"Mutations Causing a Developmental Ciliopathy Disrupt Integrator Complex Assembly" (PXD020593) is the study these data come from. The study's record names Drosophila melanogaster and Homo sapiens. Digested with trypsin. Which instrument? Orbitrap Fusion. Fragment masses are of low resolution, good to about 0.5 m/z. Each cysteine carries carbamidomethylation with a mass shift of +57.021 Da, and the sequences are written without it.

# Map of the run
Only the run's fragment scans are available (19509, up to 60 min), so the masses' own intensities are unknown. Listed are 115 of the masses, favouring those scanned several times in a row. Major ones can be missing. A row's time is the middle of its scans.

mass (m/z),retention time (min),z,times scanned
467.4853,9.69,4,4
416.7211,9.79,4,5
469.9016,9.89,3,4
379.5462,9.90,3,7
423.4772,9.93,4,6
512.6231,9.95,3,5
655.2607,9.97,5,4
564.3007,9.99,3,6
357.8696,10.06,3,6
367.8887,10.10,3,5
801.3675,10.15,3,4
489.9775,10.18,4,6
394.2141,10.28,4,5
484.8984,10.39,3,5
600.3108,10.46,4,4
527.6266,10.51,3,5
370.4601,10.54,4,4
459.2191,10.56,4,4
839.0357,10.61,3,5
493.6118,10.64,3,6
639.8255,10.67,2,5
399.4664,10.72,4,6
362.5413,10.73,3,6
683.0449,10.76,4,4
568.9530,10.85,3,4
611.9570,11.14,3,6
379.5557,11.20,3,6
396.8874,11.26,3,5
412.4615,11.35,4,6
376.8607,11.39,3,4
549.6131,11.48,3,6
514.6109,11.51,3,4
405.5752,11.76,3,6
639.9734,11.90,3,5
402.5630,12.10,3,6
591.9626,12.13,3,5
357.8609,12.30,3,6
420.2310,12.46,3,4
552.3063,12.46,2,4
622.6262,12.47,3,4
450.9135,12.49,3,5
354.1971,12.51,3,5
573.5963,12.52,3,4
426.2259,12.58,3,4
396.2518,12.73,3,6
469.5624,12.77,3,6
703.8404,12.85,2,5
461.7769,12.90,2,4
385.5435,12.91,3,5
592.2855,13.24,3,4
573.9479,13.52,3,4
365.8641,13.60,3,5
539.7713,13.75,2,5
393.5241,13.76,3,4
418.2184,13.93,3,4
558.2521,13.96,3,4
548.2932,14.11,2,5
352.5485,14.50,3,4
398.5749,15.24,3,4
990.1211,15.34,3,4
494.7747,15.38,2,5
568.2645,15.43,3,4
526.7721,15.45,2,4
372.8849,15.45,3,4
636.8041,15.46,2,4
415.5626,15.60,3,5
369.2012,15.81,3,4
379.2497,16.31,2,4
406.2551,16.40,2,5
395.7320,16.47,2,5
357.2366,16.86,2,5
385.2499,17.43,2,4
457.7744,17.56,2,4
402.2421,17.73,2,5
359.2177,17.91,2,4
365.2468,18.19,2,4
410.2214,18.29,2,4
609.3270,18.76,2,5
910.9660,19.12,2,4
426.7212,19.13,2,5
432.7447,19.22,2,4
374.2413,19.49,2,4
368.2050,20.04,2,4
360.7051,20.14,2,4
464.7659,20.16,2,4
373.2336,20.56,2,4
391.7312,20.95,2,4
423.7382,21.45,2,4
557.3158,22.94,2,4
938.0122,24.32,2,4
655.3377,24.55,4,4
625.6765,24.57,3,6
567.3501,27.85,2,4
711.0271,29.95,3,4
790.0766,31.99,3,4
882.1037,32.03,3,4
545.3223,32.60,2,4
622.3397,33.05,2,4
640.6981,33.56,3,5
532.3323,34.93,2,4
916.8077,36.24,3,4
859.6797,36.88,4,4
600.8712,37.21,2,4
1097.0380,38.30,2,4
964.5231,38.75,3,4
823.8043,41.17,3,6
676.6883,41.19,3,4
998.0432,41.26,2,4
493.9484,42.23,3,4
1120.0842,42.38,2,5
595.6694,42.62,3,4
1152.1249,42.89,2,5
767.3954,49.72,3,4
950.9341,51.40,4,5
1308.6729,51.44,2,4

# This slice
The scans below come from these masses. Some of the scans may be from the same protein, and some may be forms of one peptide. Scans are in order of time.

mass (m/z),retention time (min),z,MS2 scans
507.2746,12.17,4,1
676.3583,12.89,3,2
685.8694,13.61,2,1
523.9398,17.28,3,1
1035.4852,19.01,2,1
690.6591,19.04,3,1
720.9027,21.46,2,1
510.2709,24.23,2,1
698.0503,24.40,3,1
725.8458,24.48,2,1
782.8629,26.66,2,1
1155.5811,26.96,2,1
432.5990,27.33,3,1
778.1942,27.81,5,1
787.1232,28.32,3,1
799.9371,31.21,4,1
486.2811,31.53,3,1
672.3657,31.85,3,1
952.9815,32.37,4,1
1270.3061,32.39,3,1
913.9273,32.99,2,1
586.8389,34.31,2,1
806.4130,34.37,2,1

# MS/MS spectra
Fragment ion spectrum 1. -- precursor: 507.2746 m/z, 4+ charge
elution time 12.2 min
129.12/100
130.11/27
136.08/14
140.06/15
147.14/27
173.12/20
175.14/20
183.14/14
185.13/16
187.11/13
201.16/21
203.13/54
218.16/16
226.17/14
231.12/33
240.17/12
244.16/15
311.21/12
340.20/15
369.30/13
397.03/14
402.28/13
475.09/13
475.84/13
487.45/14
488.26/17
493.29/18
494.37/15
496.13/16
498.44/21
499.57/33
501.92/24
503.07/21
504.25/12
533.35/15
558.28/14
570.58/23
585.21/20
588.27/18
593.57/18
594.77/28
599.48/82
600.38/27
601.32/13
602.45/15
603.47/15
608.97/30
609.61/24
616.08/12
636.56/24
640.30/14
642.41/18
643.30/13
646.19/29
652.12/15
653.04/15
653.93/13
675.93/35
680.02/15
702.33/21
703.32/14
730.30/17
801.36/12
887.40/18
Ions assigned: 129.12 -> y1-H2O, 147.14 -> y1, 203.13 -> a2, 218.16 -> y2, 231.12 -> b2, 402.28 -> y4, 499.57 -> b14³⁺ or b9-H2O²⁺, 570.58 -> y11²⁺ or y16³⁺, 588.27 -> y6, 599.48 -> y17³⁺, 675.93 -> y13²⁺, 702.33 -> y7, 801.36 -> y8, 887.40 -> b8
Peptide: TESTEKPNKPLVNGEAIAK, confident, 99%

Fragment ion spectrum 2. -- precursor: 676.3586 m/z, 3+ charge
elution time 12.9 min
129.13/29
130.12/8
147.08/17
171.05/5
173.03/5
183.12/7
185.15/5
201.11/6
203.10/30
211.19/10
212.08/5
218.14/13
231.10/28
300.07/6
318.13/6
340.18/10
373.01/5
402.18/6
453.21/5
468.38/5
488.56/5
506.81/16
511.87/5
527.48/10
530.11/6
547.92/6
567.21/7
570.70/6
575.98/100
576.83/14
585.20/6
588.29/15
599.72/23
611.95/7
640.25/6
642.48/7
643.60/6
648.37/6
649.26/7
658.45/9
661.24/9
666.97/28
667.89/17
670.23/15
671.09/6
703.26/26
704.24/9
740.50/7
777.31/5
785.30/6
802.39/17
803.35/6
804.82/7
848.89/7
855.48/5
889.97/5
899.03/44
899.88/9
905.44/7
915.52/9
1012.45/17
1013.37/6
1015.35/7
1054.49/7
Compared with scan 1, this peptide measures about 0.98 Da heavier. The peaks in common include that scan's b2, y1, y2, y6 and y17³⁺.
Ions assigned: 129.13 -> y1-H2O, 147.08 -> y1, 201.11 -> y2-NH3, 203.10 -> a2, 218.14 -> y2, 231.10 -> b2, 300.07 -> b3-H2O, 318.13 -> b3, 506.81 -> y10²⁺, 530.11 -> b5-H2O, 588.29 -> y6, 599.72 -> y17³⁺, 670.23 -> p-H2O³⁺, 703.26 -> y7, 704.24 -> y7 13C, 802.39 -> y8, 803.35 -> y8 13C, 848.89 -> b16²⁺, 855.48 -> y16²⁺, 889.97 -> y17-H2O²⁺, 899.03 -> y17²⁺, 905.44 -> b17²⁺, 915.52 -> y9, 1012.45 -> y10, 1013.37 -> y10 13C, 1015.35 -> b9
Peptide: TESTEKPNKPLVN[Deamidated]GEAIAK, confident, 99%

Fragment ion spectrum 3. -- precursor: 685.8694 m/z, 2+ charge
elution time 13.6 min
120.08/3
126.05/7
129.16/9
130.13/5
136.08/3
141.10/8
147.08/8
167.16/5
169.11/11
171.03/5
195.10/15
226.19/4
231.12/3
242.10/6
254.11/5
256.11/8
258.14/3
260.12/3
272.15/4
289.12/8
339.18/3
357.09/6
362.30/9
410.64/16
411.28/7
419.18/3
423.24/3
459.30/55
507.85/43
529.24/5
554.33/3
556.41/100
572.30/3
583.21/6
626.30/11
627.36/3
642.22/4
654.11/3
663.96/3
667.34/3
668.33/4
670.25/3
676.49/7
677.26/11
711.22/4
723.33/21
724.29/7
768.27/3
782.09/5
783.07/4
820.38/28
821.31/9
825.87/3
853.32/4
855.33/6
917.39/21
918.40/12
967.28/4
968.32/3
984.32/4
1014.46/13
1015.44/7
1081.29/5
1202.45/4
Ions assigned: 129.16 -> y1-H2O, 147.08 -> y1, 171.03 -> b2-H2O, 231.12 -> y2-NH3, 242.10 -> b3-H2O, 260.12 -> b3, 339.18 -> b4-H2O, 357.09 -> b4, 362.30 -> y7²⁺, 410.64 -> y8²⁺, 459.30 -> y9²⁺, 507.85 -> y10²⁺, 529.24 -> y5, 556.41 -> y11²⁺, 626.30 -> y6, 627.36 -> y6 13C, 723.33 -> y7, 724.29 -> y7 13C, 820.38 -> y8, 821.31 -> y8 13C, 917.39 -> y9, 918.40 -> y9 13C, 1014.46 -> y10, 1015.44 -> y10 13C
Peptide: TSAPPPPPPPPSTK, confident, 99%

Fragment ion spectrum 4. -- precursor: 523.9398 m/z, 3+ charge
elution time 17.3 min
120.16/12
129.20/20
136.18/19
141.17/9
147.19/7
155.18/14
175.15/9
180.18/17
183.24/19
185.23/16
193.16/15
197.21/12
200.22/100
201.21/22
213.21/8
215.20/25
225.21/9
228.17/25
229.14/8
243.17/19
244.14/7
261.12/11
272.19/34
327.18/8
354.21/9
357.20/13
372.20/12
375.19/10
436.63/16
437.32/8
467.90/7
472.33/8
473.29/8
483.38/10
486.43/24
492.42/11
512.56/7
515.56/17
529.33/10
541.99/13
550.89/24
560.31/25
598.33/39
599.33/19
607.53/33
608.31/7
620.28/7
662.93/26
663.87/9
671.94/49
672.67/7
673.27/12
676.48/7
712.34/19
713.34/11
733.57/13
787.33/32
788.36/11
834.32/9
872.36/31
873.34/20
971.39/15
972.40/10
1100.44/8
Ions assigned: 175.15 -> y1, 200.22 -> a2, 228.17 -> b2, 272.19 -> y2, 357.20 -> b3, 436.63 -> y7²⁺, 486.43 -> y8²⁺, 550.89 -> y9²⁺, 598.33 -> y5, 607.53 -> y10²⁺, 671.94 -> y11²⁺, 712.34 -> y6, 713.34 -> y6 13C, 872.36 -> y7, 873.34 -> y7 13C, 971.39 -> y8, 1100.44 -> y9
Peptide: NIELEVCNPTKPR, confident, 99%

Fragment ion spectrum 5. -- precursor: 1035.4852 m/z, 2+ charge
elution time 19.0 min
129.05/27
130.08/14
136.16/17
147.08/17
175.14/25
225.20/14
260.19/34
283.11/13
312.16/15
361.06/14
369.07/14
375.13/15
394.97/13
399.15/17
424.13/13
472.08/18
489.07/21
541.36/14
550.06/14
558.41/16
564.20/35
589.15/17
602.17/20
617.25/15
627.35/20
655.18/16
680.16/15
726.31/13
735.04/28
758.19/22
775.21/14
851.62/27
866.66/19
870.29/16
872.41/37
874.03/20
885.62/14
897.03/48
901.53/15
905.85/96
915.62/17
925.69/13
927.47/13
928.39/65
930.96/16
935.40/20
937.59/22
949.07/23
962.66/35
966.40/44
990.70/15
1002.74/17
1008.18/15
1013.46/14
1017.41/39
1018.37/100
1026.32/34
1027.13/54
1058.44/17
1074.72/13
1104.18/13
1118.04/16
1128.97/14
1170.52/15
Ions assigned: 129.05 -> y1-H2O, 147.08 -> y1, 260.19 -> y2, 375.13 -> y3, 489.07 -> y4, 602.17 -> y5, 851.62 -> b7, 905.85 -> b15²⁺, 935.40 -> y15²⁺, 962.66 -> b16²⁺, 966.40 -> b8, 1026.32 -> p-H2O²⁺
Peptide: SIRHELDDEEEDLNDLK, confident, 99%

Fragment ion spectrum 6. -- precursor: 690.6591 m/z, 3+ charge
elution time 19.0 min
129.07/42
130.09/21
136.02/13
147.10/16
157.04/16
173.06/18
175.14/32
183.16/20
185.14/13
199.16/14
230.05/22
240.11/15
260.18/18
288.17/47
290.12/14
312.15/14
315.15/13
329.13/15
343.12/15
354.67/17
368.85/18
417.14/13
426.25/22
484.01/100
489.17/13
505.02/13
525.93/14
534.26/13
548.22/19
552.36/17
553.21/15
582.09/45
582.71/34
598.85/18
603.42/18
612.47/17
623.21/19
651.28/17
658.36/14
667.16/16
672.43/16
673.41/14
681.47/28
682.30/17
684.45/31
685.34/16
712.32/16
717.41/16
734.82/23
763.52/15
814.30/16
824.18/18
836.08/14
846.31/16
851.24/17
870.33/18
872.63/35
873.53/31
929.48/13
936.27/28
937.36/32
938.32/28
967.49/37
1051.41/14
The same neutral mass as scan 5, at another charge and at about the same time. Shared peaks include that scan's b7, y1, y2 and y4.
Ions assigned: 129.07 -> y1-H2O, 147.10 -> y1, 173.06 -> a2, 183.16 -> b2-H2O, 260.18 -> y2, 312.15 -> b5²⁺, 368.85 -> b6²⁺, 426.25 -> b7²⁺, 484.01 -> b8²⁺, 489.17 -> y4, 548.22 -> b9²⁺, 623.21 -> b5, 717.41 -> y6, 734.82 -> b12²⁺, 846.31 -> y7, 851.24 -> b7
Peptide: SIRHELDDEEEDLNDLK, confident, 99%

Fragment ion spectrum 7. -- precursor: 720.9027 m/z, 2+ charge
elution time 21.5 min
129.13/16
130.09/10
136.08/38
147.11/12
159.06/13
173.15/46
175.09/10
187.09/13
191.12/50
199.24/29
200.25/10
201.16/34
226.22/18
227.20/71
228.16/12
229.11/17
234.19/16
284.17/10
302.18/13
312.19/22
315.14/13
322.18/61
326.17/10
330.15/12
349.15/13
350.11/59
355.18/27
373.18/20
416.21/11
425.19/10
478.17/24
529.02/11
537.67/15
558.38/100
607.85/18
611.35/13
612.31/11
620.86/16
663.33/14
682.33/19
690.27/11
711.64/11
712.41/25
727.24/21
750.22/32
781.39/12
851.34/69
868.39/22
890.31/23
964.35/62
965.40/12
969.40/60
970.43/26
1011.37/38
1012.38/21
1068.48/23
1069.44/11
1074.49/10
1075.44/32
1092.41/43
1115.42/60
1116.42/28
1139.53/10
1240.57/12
Ions assigned: 159.06 -> W immonium, 173.15 -> a2, 175.09 -> y1, 201.16 -> b2, 284.17 -> b3-H2O, 302.18 -> b3, 355.18 -> b4-H2O, 373.18 -> b4, 425.19 -> y3, 611.35 -> y4, 620.86 -> y11²⁺, 682.33 -> y5, 711.64 -> p-H2O²⁺, 781.39 -> y6, 868.39 -> y7, 969.40 -> y8, 970.43 -> y8 13C, 1068.48 -> y9, 1069.44 -> y9 13C, 1139.53 -> y10, 1240.57 -> y11
Peptide: TVTAVTSVAWHLR, confident, 99%

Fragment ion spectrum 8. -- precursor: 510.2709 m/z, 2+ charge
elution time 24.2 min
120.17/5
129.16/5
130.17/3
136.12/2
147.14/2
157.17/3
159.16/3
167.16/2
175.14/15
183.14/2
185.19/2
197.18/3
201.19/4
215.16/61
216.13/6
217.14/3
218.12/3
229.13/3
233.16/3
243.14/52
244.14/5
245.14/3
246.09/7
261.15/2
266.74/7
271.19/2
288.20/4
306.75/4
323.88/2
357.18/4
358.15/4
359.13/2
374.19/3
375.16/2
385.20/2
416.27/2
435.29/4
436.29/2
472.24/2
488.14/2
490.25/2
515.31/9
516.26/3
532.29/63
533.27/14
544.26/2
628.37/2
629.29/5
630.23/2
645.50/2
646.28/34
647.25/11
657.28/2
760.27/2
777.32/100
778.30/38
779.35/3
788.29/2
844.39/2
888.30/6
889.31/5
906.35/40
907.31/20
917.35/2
Ions assigned: 120.17 -> F immonium, 157.17 -> y1-H2O, 175.14 -> y1, 215.16 -> a2, 243.14 -> b2, 271.19 -> y2-NH3, 288.20 -> y2, 374.19 -> b3, 435.29 -> y3, 488.14 -> b4, 515.31 -> y4-NH3, 516.26 -> y4-NH3 13C, 532.29 -> y4, 533.27 -> y4 13C, 629.29 -> y5-NH3, 630.23 -> y5-NH3 13C, 646.28 -> y5, 647.25 -> y5 13C, 777.32 -> y6, 778.30 -> y6 13C, 906.35 -> y7, 907.31 -> y7 13C
Peptide: IEMNPFLR, confident, 99%

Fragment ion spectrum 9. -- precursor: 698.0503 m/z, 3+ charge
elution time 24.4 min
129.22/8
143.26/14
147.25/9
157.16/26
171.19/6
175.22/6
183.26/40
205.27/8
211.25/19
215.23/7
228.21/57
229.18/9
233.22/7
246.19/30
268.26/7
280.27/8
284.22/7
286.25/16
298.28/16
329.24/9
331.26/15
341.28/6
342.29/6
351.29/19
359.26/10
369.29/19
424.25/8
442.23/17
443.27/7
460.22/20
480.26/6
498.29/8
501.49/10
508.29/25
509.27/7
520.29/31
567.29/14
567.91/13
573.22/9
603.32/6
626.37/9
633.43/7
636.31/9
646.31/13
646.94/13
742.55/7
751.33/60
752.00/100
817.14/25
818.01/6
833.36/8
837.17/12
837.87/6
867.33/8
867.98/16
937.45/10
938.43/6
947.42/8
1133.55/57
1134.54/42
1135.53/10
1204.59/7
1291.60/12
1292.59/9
Ions assigned: 129.22 -> y1-H2O, 147.25 -> y1, 157.16 -> b2-H2O, 175.22 -> b2, 228.21 -> b3-H2O, 246.19 -> b3, 331.26 -> a4, 341.28 -> b4-H2O, 359.26 -> b4, 442.23 -> b5-H2O, 443.27 -> b5-H2O 13C, 460.22 -> b5, 480.26 -> b10²⁺, 501.49 -> y14³⁺, 508.29 -> y4, 509.27 -> y4 13C, 567.29 -> y10²⁺, 573.22 -> b6-H2O, 636.31 -> y5, 646.31 -> y12²⁺, 742.55 -> y14-H2O²⁺, 751.33 -> y14²⁺, 817.14 -> y15²⁺, 867.33 -> y16²⁺, 937.45 -> y8, 938.43 -> y8 13C, 1133.55 -> y10, 1134.54 -> y10 13C, 1204.59 -> y11, 1291.60 -> y12, 1292.59 -> y12 13C
Peptide: SSAITMPISAPVSTLKPTYK, confident, 99%

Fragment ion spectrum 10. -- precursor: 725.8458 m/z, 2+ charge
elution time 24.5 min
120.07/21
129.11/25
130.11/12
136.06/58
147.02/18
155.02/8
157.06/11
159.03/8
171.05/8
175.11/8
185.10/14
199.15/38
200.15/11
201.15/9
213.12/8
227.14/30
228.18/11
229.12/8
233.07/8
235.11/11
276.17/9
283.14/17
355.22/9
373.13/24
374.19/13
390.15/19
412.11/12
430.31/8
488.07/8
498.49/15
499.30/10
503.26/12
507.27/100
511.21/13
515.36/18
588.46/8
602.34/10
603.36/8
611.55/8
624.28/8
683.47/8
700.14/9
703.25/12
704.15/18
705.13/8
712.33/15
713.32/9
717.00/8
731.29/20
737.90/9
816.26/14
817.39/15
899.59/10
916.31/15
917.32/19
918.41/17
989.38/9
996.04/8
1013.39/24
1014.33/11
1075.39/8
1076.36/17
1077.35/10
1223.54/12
Ions assigned: 129.11 -> y1-H2O, 136.06 -> Y immonium, 147.02 -> y1, 276.17 -> y2, 373.13 -> y3-NH3, 390.15 -> y3, 430.31 -> y7²⁺, 503.26 -> y4, 507.27 -> y9²⁺, 602.34 -> y5, 703.25 -> b6-NH3, 717.00 -> p-H2O²⁺, 731.29 -> y6, 916.31 -> y8, 1013.39 -> y9, 1014.33 -> y9 13C
Peptide: [Gln->pyro-Glu]-QYYPGQEVINEK, confident, 99%

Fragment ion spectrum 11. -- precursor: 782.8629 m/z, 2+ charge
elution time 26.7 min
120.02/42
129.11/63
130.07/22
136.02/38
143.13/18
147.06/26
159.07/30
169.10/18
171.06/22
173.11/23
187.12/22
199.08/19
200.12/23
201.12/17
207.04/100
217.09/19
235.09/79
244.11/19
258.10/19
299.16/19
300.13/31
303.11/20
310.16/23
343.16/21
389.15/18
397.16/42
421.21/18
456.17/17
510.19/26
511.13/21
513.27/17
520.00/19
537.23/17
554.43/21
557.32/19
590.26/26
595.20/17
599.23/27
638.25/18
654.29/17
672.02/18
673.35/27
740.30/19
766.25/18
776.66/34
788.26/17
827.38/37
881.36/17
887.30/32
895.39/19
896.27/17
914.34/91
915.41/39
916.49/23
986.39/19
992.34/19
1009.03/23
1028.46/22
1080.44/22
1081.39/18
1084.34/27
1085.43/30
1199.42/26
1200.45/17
Ions assigned: 120.02 -> F immonium, 129.11 -> y1-H2O, 136.02 -> Y immonium, 147.06 -> y1, 207.04 -> a2, 217.09 -> b2-H2O, 235.09 -> b2, 310.16 -> y2, 397.16 -> y3, 510.19 -> y4 or a5, 740.30 -> y6, 827.38 -> y7, 914.34 -> y8, 915.41 -> y8 13C, 1199.42 -> y11, 1200.45 -> y11 13C
Peptide: SFMDGLSSTELSYK, confident, 99%

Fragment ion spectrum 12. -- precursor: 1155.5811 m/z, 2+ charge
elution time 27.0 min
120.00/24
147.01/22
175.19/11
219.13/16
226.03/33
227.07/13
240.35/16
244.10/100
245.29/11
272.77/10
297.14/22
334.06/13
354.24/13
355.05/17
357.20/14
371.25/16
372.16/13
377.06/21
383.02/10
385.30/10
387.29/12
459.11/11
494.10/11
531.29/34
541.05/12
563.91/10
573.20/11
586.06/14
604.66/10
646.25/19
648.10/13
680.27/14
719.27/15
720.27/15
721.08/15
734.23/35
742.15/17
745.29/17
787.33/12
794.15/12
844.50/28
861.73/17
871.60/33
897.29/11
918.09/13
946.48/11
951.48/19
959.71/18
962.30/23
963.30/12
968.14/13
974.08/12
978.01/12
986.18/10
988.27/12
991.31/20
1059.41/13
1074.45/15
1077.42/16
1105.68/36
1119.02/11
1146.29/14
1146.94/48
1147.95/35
Ions assigned: 120.00 -> F immonium, 147.01 -> y1, 226.03 -> y2-H2O, 244.10 -> y2, 357.20 -> y3, 377.06 -> a4, 531.29 -> y5, 573.20 -> b6-H2O, 646.25 -> y6, 719.27 -> b7, 734.23 -> b13²⁺, 745.29 -> y7, 844.50 -> y8, 918.09 -> y16²⁺, 962.30 -> b9, 963.30 -> b9 13C, 991.31 -> y9, 1077.42 -> y19²⁺, 1146.94 -> p-H2O²⁺
Peptide: VGTFADKQDEDLFVVDSSLPK, confident, 99%

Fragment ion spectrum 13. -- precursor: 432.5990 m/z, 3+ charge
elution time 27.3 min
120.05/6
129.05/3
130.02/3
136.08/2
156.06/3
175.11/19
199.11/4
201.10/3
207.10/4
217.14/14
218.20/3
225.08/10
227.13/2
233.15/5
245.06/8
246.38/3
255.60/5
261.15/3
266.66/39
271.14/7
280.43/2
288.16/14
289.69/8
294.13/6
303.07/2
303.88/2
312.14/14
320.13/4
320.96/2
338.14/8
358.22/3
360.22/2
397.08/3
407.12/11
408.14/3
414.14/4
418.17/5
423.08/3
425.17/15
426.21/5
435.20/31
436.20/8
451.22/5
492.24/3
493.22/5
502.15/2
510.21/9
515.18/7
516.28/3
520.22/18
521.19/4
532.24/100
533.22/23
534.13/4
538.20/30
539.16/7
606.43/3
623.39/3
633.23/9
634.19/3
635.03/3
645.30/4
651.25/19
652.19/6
Ions assigned: 120.05 -> F immonium, 175.11 -> y1, 201.10 -> b2, 266.66 -> y4²⁺, 271.14 -> y2-NH3, 288.16 -> y2, 320.13 -> b3-H2O, 338.14 -> b3, 407.12 -> b4-H2O, 408.14 -> b4-H2O 13C, 425.17 -> b4, 426.21 -> b4 13C, 435.20 -> y3, 520.22 -> b5-H2O, 521.19 -> b5-H2O 13C, 532.24 -> y4, 533.22 -> y4 13C, 538.20 -> b5, 539.16 -> b5 13C, 645.30 -> y5, 651.25 -> b6, 652.19 -> b6 13C
Peptide: ISHSILLPFLR, confident, 99%

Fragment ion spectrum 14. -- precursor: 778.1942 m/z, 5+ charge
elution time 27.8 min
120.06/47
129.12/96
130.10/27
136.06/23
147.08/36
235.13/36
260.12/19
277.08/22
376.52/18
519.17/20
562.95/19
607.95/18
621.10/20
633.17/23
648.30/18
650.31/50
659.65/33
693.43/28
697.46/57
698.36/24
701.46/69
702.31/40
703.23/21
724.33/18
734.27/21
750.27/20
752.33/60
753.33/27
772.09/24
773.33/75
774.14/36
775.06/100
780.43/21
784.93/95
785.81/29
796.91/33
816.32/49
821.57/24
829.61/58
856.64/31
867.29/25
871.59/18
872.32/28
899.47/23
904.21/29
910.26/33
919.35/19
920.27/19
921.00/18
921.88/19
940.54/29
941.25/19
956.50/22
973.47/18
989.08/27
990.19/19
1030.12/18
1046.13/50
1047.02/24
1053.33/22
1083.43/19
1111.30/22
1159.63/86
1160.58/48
Ions assigned: 120.06 -> F immonium, 129.12 -> y1-H2O, 136.06 -> Y immonium, 147.08 -> y1, 260.12 -> y2, 519.17 -> b9²⁺, 562.95 -> b10²⁺, 659.65 -> y17³⁺, 701.46 -> b12²⁺, 752.33 -> b6, 753.33 -> b6 13C, 829.61 -> y22³⁺, 856.64 -> y15²⁺, 973.47 -> y8, 989.08 -> y17²⁺, 1046.13 -> y28³⁺, 1111.30 -> y19²⁺, 1159.63 -> y20²⁺
Peptide: KFELPHPGMSYNPAPEDHQALIDQVVEREEGIIK, fairly confident, 90%

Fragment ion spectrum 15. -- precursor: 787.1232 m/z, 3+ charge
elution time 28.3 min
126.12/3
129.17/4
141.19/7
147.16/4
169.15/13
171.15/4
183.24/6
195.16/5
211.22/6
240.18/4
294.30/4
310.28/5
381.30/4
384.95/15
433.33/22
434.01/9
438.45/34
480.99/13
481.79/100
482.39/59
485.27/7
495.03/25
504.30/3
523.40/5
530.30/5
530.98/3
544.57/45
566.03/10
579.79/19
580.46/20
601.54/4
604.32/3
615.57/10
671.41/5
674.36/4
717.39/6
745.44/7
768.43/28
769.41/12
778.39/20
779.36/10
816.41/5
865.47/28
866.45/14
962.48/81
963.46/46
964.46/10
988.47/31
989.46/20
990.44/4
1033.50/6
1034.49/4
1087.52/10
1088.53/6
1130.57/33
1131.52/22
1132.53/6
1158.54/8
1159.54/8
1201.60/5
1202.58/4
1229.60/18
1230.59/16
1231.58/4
Ions assigned: 147.16 -> y1, 384.95 -> y7²⁺, 433.33 -> y8²⁺, 438.45 -> b8²⁺, 481.79 -> y9²⁺, 485.27 -> b4, 495.03 -> b9²⁺, 544.57 -> b10²⁺, 566.03 -> y11²⁺, 579.79 -> b11²⁺, 601.54 -> y12²⁺, 615.57 -> b12²⁺, 671.41 -> y6, 768.43 -> y7, 769.41 -> y7 13C, 778.39 -> b7, 779.36 -> b7 13C, 865.47 -> y8, 866.45 -> y8 13C, 962.48 -> y9, 963.46 -> y9 13C, 988.47 -> b9, 989.46 -> b9 13C, 1033.50 -> y10, 1034.49 -> y10 13C, 1087.52 -> b10, 1088.53 -> b10 13C, 1130.57 -> y11, 1131.52 -> y11 13C, 1158.54 -> b11, 1159.54 -> b11 13C, 1201.60 -> y12, 1202.58 -> y12 13C, 1229.60 -> b12, 1230.59 -> b12 13C
Peptide: SFLHPPVPIVAAPAPPPPSQIVK, confident, 99%

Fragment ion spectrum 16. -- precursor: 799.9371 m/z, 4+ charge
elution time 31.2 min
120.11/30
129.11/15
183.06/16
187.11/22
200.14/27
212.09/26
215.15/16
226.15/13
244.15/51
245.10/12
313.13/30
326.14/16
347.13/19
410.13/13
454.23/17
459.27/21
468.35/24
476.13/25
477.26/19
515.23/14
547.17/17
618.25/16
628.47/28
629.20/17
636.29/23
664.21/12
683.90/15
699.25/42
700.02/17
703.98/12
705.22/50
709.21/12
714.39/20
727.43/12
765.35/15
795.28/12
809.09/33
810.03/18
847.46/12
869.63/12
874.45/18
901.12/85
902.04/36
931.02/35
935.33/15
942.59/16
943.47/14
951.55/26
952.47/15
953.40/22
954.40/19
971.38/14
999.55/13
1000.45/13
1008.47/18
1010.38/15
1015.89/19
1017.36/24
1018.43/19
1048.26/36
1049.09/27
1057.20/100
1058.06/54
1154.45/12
Ions assigned: 120.11 -> F immonium, 129.11 -> y1-H2O, 226.15 -> y2-H2O, 244.15 -> y2, 326.14 -> b3, 454.23 -> y4, 618.25 -> b7-H2O, 636.29 -> b7, 703.98 -> y14²⁺, 705.22 -> y21³⁺, 765.35 -> b8-H2O, 809.09 -> y16²⁺, 901.12 -> y18²⁺, 951.55 -> y19²⁺, 953.40 -> b10-H2O, 971.38 -> b10, 1008.47 -> y20²⁺, 1048.26 -> y21-H2O²⁺, 1057.20 -> y21²⁺
Peptide: EPVPAAAFTSLPNTPSPLISAHSTLATAPIPK, fairly confident, 90%

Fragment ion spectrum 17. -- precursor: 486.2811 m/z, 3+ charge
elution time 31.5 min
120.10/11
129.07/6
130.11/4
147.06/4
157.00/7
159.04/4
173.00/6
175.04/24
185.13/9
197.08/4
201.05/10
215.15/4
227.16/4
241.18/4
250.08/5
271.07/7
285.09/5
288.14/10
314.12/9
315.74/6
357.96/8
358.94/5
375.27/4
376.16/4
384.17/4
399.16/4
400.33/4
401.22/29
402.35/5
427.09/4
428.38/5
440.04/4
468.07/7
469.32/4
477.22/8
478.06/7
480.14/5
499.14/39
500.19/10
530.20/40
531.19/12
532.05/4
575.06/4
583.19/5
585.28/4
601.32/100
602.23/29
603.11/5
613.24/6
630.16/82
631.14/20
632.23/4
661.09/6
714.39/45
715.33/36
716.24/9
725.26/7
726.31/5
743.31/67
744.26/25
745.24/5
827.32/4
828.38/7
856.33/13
Ions assigned: 157.00 -> y1-H2O, 175.04 -> y1, 201.05 -> y3²⁺, 250.08 -> b4²⁺, 271.07 -> y2-NH3, 285.09 -> b2, 288.14 -> y2, 401.22 -> y3, 402.35 -> y3 13C, 499.14 -> b4, 500.19 -> b4 13C, 530.20 -> y4, 531.19 -> y4 13C, 585.28 -> b10²⁺, 601.32 -> y5, 602.23 -> y5 13C, 613.24 -> b5-NH3, 630.16 -> b5, 631.14 -> b5 13C, 714.39 -> y6, 725.26 -> b6-H2O, 743.31 -> b6, 744.26 -> b6 13C, 856.33 -> b7
Peptide: QRVDMLLAELLR, confident, 99%

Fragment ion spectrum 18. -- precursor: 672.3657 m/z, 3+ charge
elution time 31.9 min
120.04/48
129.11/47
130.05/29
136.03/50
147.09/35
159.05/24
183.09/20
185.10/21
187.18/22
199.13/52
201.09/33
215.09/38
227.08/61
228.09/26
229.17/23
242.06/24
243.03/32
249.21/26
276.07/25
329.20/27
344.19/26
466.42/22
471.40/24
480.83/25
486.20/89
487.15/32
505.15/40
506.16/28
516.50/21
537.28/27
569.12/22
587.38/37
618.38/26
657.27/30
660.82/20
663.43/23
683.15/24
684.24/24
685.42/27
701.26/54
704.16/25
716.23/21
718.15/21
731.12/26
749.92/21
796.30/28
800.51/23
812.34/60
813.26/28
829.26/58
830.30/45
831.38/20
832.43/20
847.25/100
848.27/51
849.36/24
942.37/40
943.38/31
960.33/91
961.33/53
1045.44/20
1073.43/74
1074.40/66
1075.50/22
Ions assigned: 120.04 -> F immonium, 147.09 -> y1, 276.07 -> y2, 480.83 -> b8²⁺, 486.20 -> y4, 487.15 -> y4 13C, 537.28 -> b9²⁺, 587.38 -> y5, 701.26 -> y6, 718.15 -> b6, 829.26 -> y7, 847.25 -> b7, 848.27 -> b7 13C, 942.37 -> y8, 943.38 -> y8 13C, 960.33 -> b8, 961.33 -> b8 13C, 1073.43 -> b9
Peptide: GRFDELELLIQNTPIEK, confident, 99%

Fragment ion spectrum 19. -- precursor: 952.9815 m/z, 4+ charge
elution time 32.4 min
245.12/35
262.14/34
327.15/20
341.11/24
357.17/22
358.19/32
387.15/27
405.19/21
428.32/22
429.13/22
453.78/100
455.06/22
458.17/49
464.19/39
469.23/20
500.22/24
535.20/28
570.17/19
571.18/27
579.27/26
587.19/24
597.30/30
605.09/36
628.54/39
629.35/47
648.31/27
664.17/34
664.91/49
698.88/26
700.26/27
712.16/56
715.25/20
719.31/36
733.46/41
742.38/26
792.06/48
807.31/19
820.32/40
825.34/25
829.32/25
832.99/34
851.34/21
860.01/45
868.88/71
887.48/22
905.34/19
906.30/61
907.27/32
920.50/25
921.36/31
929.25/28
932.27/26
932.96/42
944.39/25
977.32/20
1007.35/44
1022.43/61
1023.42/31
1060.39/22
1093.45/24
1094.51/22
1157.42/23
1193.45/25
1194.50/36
Ions assigned: 245.12 -> b2, 358.19 -> b3, 429.13 -> b4, 464.19 -> y4, 500.22 -> b5, 535.20 -> y5, 571.18 -> b6, 648.31 -> y6, 700.26 -> b7, 719.31 -> y7, 820.32 -> y8, 829.32 -> b8, 868.88 -> y18²⁺, 921.36 -> y9, 932.96 -> y20²⁺, 1022.43 -> y10, 1023.42 -> y10 13C, 1093.45 -> y11, 1157.42 -> b11, 1194.50 -> y12
Peptide: IMLAAAEEEQAVASSVATTAGAPTAATTTATTTALADTTK, confident, 99%

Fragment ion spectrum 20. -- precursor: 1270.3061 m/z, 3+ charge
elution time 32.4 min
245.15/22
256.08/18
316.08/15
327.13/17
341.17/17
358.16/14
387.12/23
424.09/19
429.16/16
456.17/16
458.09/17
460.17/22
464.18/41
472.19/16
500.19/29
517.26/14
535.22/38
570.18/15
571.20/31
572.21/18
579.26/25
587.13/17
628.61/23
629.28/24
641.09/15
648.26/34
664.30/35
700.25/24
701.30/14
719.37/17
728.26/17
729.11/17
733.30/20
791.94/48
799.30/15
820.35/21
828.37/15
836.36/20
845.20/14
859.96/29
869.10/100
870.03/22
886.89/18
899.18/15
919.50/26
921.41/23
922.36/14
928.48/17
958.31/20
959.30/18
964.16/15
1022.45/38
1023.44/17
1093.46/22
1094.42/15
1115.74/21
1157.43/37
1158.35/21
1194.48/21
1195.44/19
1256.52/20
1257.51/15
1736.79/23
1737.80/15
Same neutral mass as scan 19, at another charge and at about the same time. Recurring here: that scan's y6, y7, y8, y9, y10, y11, y12 and y18²⁺.
Ions assigned: 245.15 -> b2, 358.16 -> b3, 429.16 -> b4, 464.18 -> y4, 472.19 -> a5, 500.19 -> b5, 517.26 -> y5-H2O, 535.22 -> y5, 571.20 -> b6, 648.26 -> y6, 664.30 -> b13²⁺, 700.25 -> b7, 719.37 -> y7, 820.35 -> y8, 836.36 -> b17²⁺, 869.10 -> y18²⁺, 886.89 -> b18²⁺, 921.41 -> y9, 922.36 -> y9 13C, 958.31 -> b9, 1022.45 -> y10, 1023.44 -> y10 13C, 1093.46 -> y11, 1094.42 -> y11 13C, 1157.43 -> b11, 1158.35 -> b11 13C, 1194.48 -> y12, 1195.44 -> y12 13C, 1256.52 -> b12, 1736.79 -> y18, 1737.80 -> y18 13C
Peptide: IMLAAAEEEQAVASSVATTAGAPTAATTTATTTALADTTK, fairly confident, 90%

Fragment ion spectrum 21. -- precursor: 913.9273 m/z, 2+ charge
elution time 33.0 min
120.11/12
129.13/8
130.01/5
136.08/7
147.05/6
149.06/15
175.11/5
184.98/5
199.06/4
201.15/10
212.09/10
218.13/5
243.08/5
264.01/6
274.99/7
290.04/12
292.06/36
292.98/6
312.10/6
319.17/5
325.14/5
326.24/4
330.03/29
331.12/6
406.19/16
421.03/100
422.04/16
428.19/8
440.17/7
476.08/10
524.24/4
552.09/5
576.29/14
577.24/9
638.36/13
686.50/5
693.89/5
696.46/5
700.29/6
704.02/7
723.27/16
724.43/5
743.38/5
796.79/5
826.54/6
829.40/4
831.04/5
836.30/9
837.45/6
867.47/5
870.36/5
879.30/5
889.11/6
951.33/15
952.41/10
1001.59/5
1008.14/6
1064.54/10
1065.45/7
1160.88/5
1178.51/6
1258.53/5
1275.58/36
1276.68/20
Ions assigned: 120.11 -> F immonium, 129.13 -> y1-H2O, 147.05 -> y1, 218.13 -> y2, 264.01 -> a2, 274.99 -> b2-NH3, 292.06 -> b2, 319.17 -> y3, 406.19 -> y4, 421.03 -> b3, 422.04 -> b3 13C, 476.08 -> y9²⁺, 552.09 -> b4, 576.29 -> y6, 638.36 -> y12²⁺, 723.27 -> y7, 724.43 -> y7 13C, 836.30 -> y8, 837.45 -> y8 13C, 951.33 -> y9, 952.41 -> y9 13C, 1064.54 -> y10, 1065.45 -> y10 13C, 1178.51 -> y11, 1258.53 -> y12-NH3, 1275.58 -> y12, 1276.68 -> y12 13C
Peptide: MCEMPNLDIFGISTAK, confident, 99%

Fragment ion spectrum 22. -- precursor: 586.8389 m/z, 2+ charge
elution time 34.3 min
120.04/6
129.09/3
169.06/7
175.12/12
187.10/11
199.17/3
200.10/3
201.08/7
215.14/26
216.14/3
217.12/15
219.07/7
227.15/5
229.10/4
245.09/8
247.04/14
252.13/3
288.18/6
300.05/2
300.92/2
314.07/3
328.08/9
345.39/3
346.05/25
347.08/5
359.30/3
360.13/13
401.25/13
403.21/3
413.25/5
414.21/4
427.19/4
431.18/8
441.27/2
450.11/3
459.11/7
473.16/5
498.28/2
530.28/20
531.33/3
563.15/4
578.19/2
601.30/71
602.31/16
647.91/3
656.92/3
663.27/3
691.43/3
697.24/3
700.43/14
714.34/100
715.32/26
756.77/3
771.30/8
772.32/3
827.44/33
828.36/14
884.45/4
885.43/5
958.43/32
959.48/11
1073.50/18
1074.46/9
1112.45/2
Against scan 17, the neutral mass is about 284.16 Da lighter. Recurring here: that scan's y1, y2, y3, y4, y5 and y6. Moved by the same mass: scan 17's b4 to 215.14 (b2 here), b5 to 346.05 (b3 here), b6 to 459.11 (b4 here).
Ions assigned: 175.12 -> y1, 187.10 -> a2, 215.14 -> b2, 288.18 -> y2, 328.08 -> b3-H2O, 346.05 -> b3, 401.25 -> y3, 431.18 -> a4, 441.27 -> b4-H2O, 459.11 -> b4, 530.28 -> y4, 531.33 -> y4 13C, 601.30 -> y5, 602.31 -> y5 13C, 714.34 -> y6, 715.32 -> y6 13C, 772.32 -> b7, 827.44 -> y7, 828.36 -> y7 13C, 885.43 -> b8, 958.43 -> y8, 959.48 -> y8 13C, 1073.50 -> y9, 1074.46 -> y9 13C
Peptide: VDMLLAELLR, confident, 99%

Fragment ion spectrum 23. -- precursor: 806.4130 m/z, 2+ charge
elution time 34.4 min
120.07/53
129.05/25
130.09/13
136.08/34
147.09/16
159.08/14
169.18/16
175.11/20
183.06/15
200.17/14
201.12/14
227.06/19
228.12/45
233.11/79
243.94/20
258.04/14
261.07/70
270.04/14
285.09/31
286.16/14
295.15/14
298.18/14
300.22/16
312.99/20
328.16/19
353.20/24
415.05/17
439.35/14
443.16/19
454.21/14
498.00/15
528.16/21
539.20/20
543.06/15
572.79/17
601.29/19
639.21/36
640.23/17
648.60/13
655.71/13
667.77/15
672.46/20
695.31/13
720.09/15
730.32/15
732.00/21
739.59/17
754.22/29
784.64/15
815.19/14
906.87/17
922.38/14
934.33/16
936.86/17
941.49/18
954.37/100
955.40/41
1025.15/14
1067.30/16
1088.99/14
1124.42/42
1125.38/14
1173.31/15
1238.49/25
Ions assigned: 175.11 -> y1, 233.11 -> a2, 261.07 -> b2, 528.16 -> b5-NH3, 639.21 -> y5, 754.22 -> y6, 954.37 -> y8, 955.40 -> y8 13C, 1067.30 -> y9, 1124.42 -> y10, 1125.38 -> y10 13C, 1238.49 -> y11
Peptide: FLLNGISIDGMEFR, confident, 99%

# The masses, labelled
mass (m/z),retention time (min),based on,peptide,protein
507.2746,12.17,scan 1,TESTEKPNKPLVNGEAIAK,"Uncharacterized protein, isoform B (B7YZX6)"
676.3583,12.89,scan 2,TESTEKPNKPLVN[Deamidated]GEAIAK,"Uncharacterized protein, isoform B (B7YZX6)"
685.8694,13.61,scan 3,TSAPPPPPPPPSTK,"Uncharacterized protein, isoform B (B7YZX6)"
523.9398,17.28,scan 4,NIELEVCNPTKPR,CG1785
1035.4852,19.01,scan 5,SIRHELDDEEEDLNDLK,CG1785
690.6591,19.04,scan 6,SIRHELDDEEEDLNDLK,CG1785
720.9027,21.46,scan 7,TVTAVTSVAWHLR,"Uncharacterized protein, isoform B (B7YZX6)"
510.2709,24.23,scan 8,IEMNPFLR,"Uncharacterized protein, isoform B (B7YZX6)"
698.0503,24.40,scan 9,SSAITMPISAPVSTLKPTYK,"Uncharacterized protein, isoform B (B7YZX6)"
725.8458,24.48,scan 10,[Gln->pyro-Glu]-QYYPGQEVINEK,"Uncharacterized protein, isoform B (B7YZX6)"
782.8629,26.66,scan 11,SFMDGLSSTELSYK,Fanci
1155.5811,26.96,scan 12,VGTFADKQDEDLFVVDSSLPK,CG1785
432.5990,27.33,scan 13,ISHSILLPFLR,Fanci
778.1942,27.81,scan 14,KFELPHPGMSYNPAPEDHQALIDQVVEREEGIIK,CG1785
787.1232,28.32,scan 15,SFLHPPVPIVAAPAPPPPSQIVK,"Uncharacterized protein, isoform B (B7YZX6)"
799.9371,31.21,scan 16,EPVPAAAFTSLPNTPSPLISAHSTLATAPIPK,"Uncharacterized protein, isoform B (B7YZX6)"
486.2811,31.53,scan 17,QRVDMLLAELLR,MED6
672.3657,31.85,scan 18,GRFDELELLIQNTPIEK,a variant or close relative of Fanci
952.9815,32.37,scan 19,IMLAAAEEEQAVASSVATTAGAPTAATTTATTTALADTTK,"Uncharacterized protein, isoform B (B7YZX6)"
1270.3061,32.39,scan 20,IMLAAAEEEQAVASSVATTAGAPTAATTTATTTALADTTK,"Uncharacterized protein, isoform B (B7YZX6)"
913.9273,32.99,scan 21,MCEMPNLDIFGISTAK,Sgf11
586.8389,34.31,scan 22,VDMLLAELLR,MED6
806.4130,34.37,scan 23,FLLNGISIDGMEFR,Fanci

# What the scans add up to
- Scans 1, 2, 3, 7, 8, 9, 10, 15, 16, 19 and 20: 9 peptides of Uncharacterized protein, isoform B (Dmel\CG10600, B7YZX6, Drosophila melanogaster). These scans cover residues 122-161, 384-402, 678-685, 869-881, 884-895, 1216-1270 and 1298-1331 of its 1406 residues.
- Scans 4, 5, 6, 12 and 14: 4 peptides of Ribosome biogenesis protein NOP53 (CG1785, Q9W3C2, Drosophila melanogaster). These scans cover residues 42-62, 112-124, 209-242 and 350-366 of its 478 residues.
- Scans 11, 13, 18 and 23: 4 peptides of Fanconi anemia group I protein homolog (Fanci, A1Z7L1, Drosophila melanogaster) or of its close relatives.
- Scans 17 and 22: 2 peptides of Mediator of RNA polymerase II transcription subunit 6 (MED6, Q8MSX2, Drosophila melanogaster). These scans cover residues 181-192 of its 249 residues.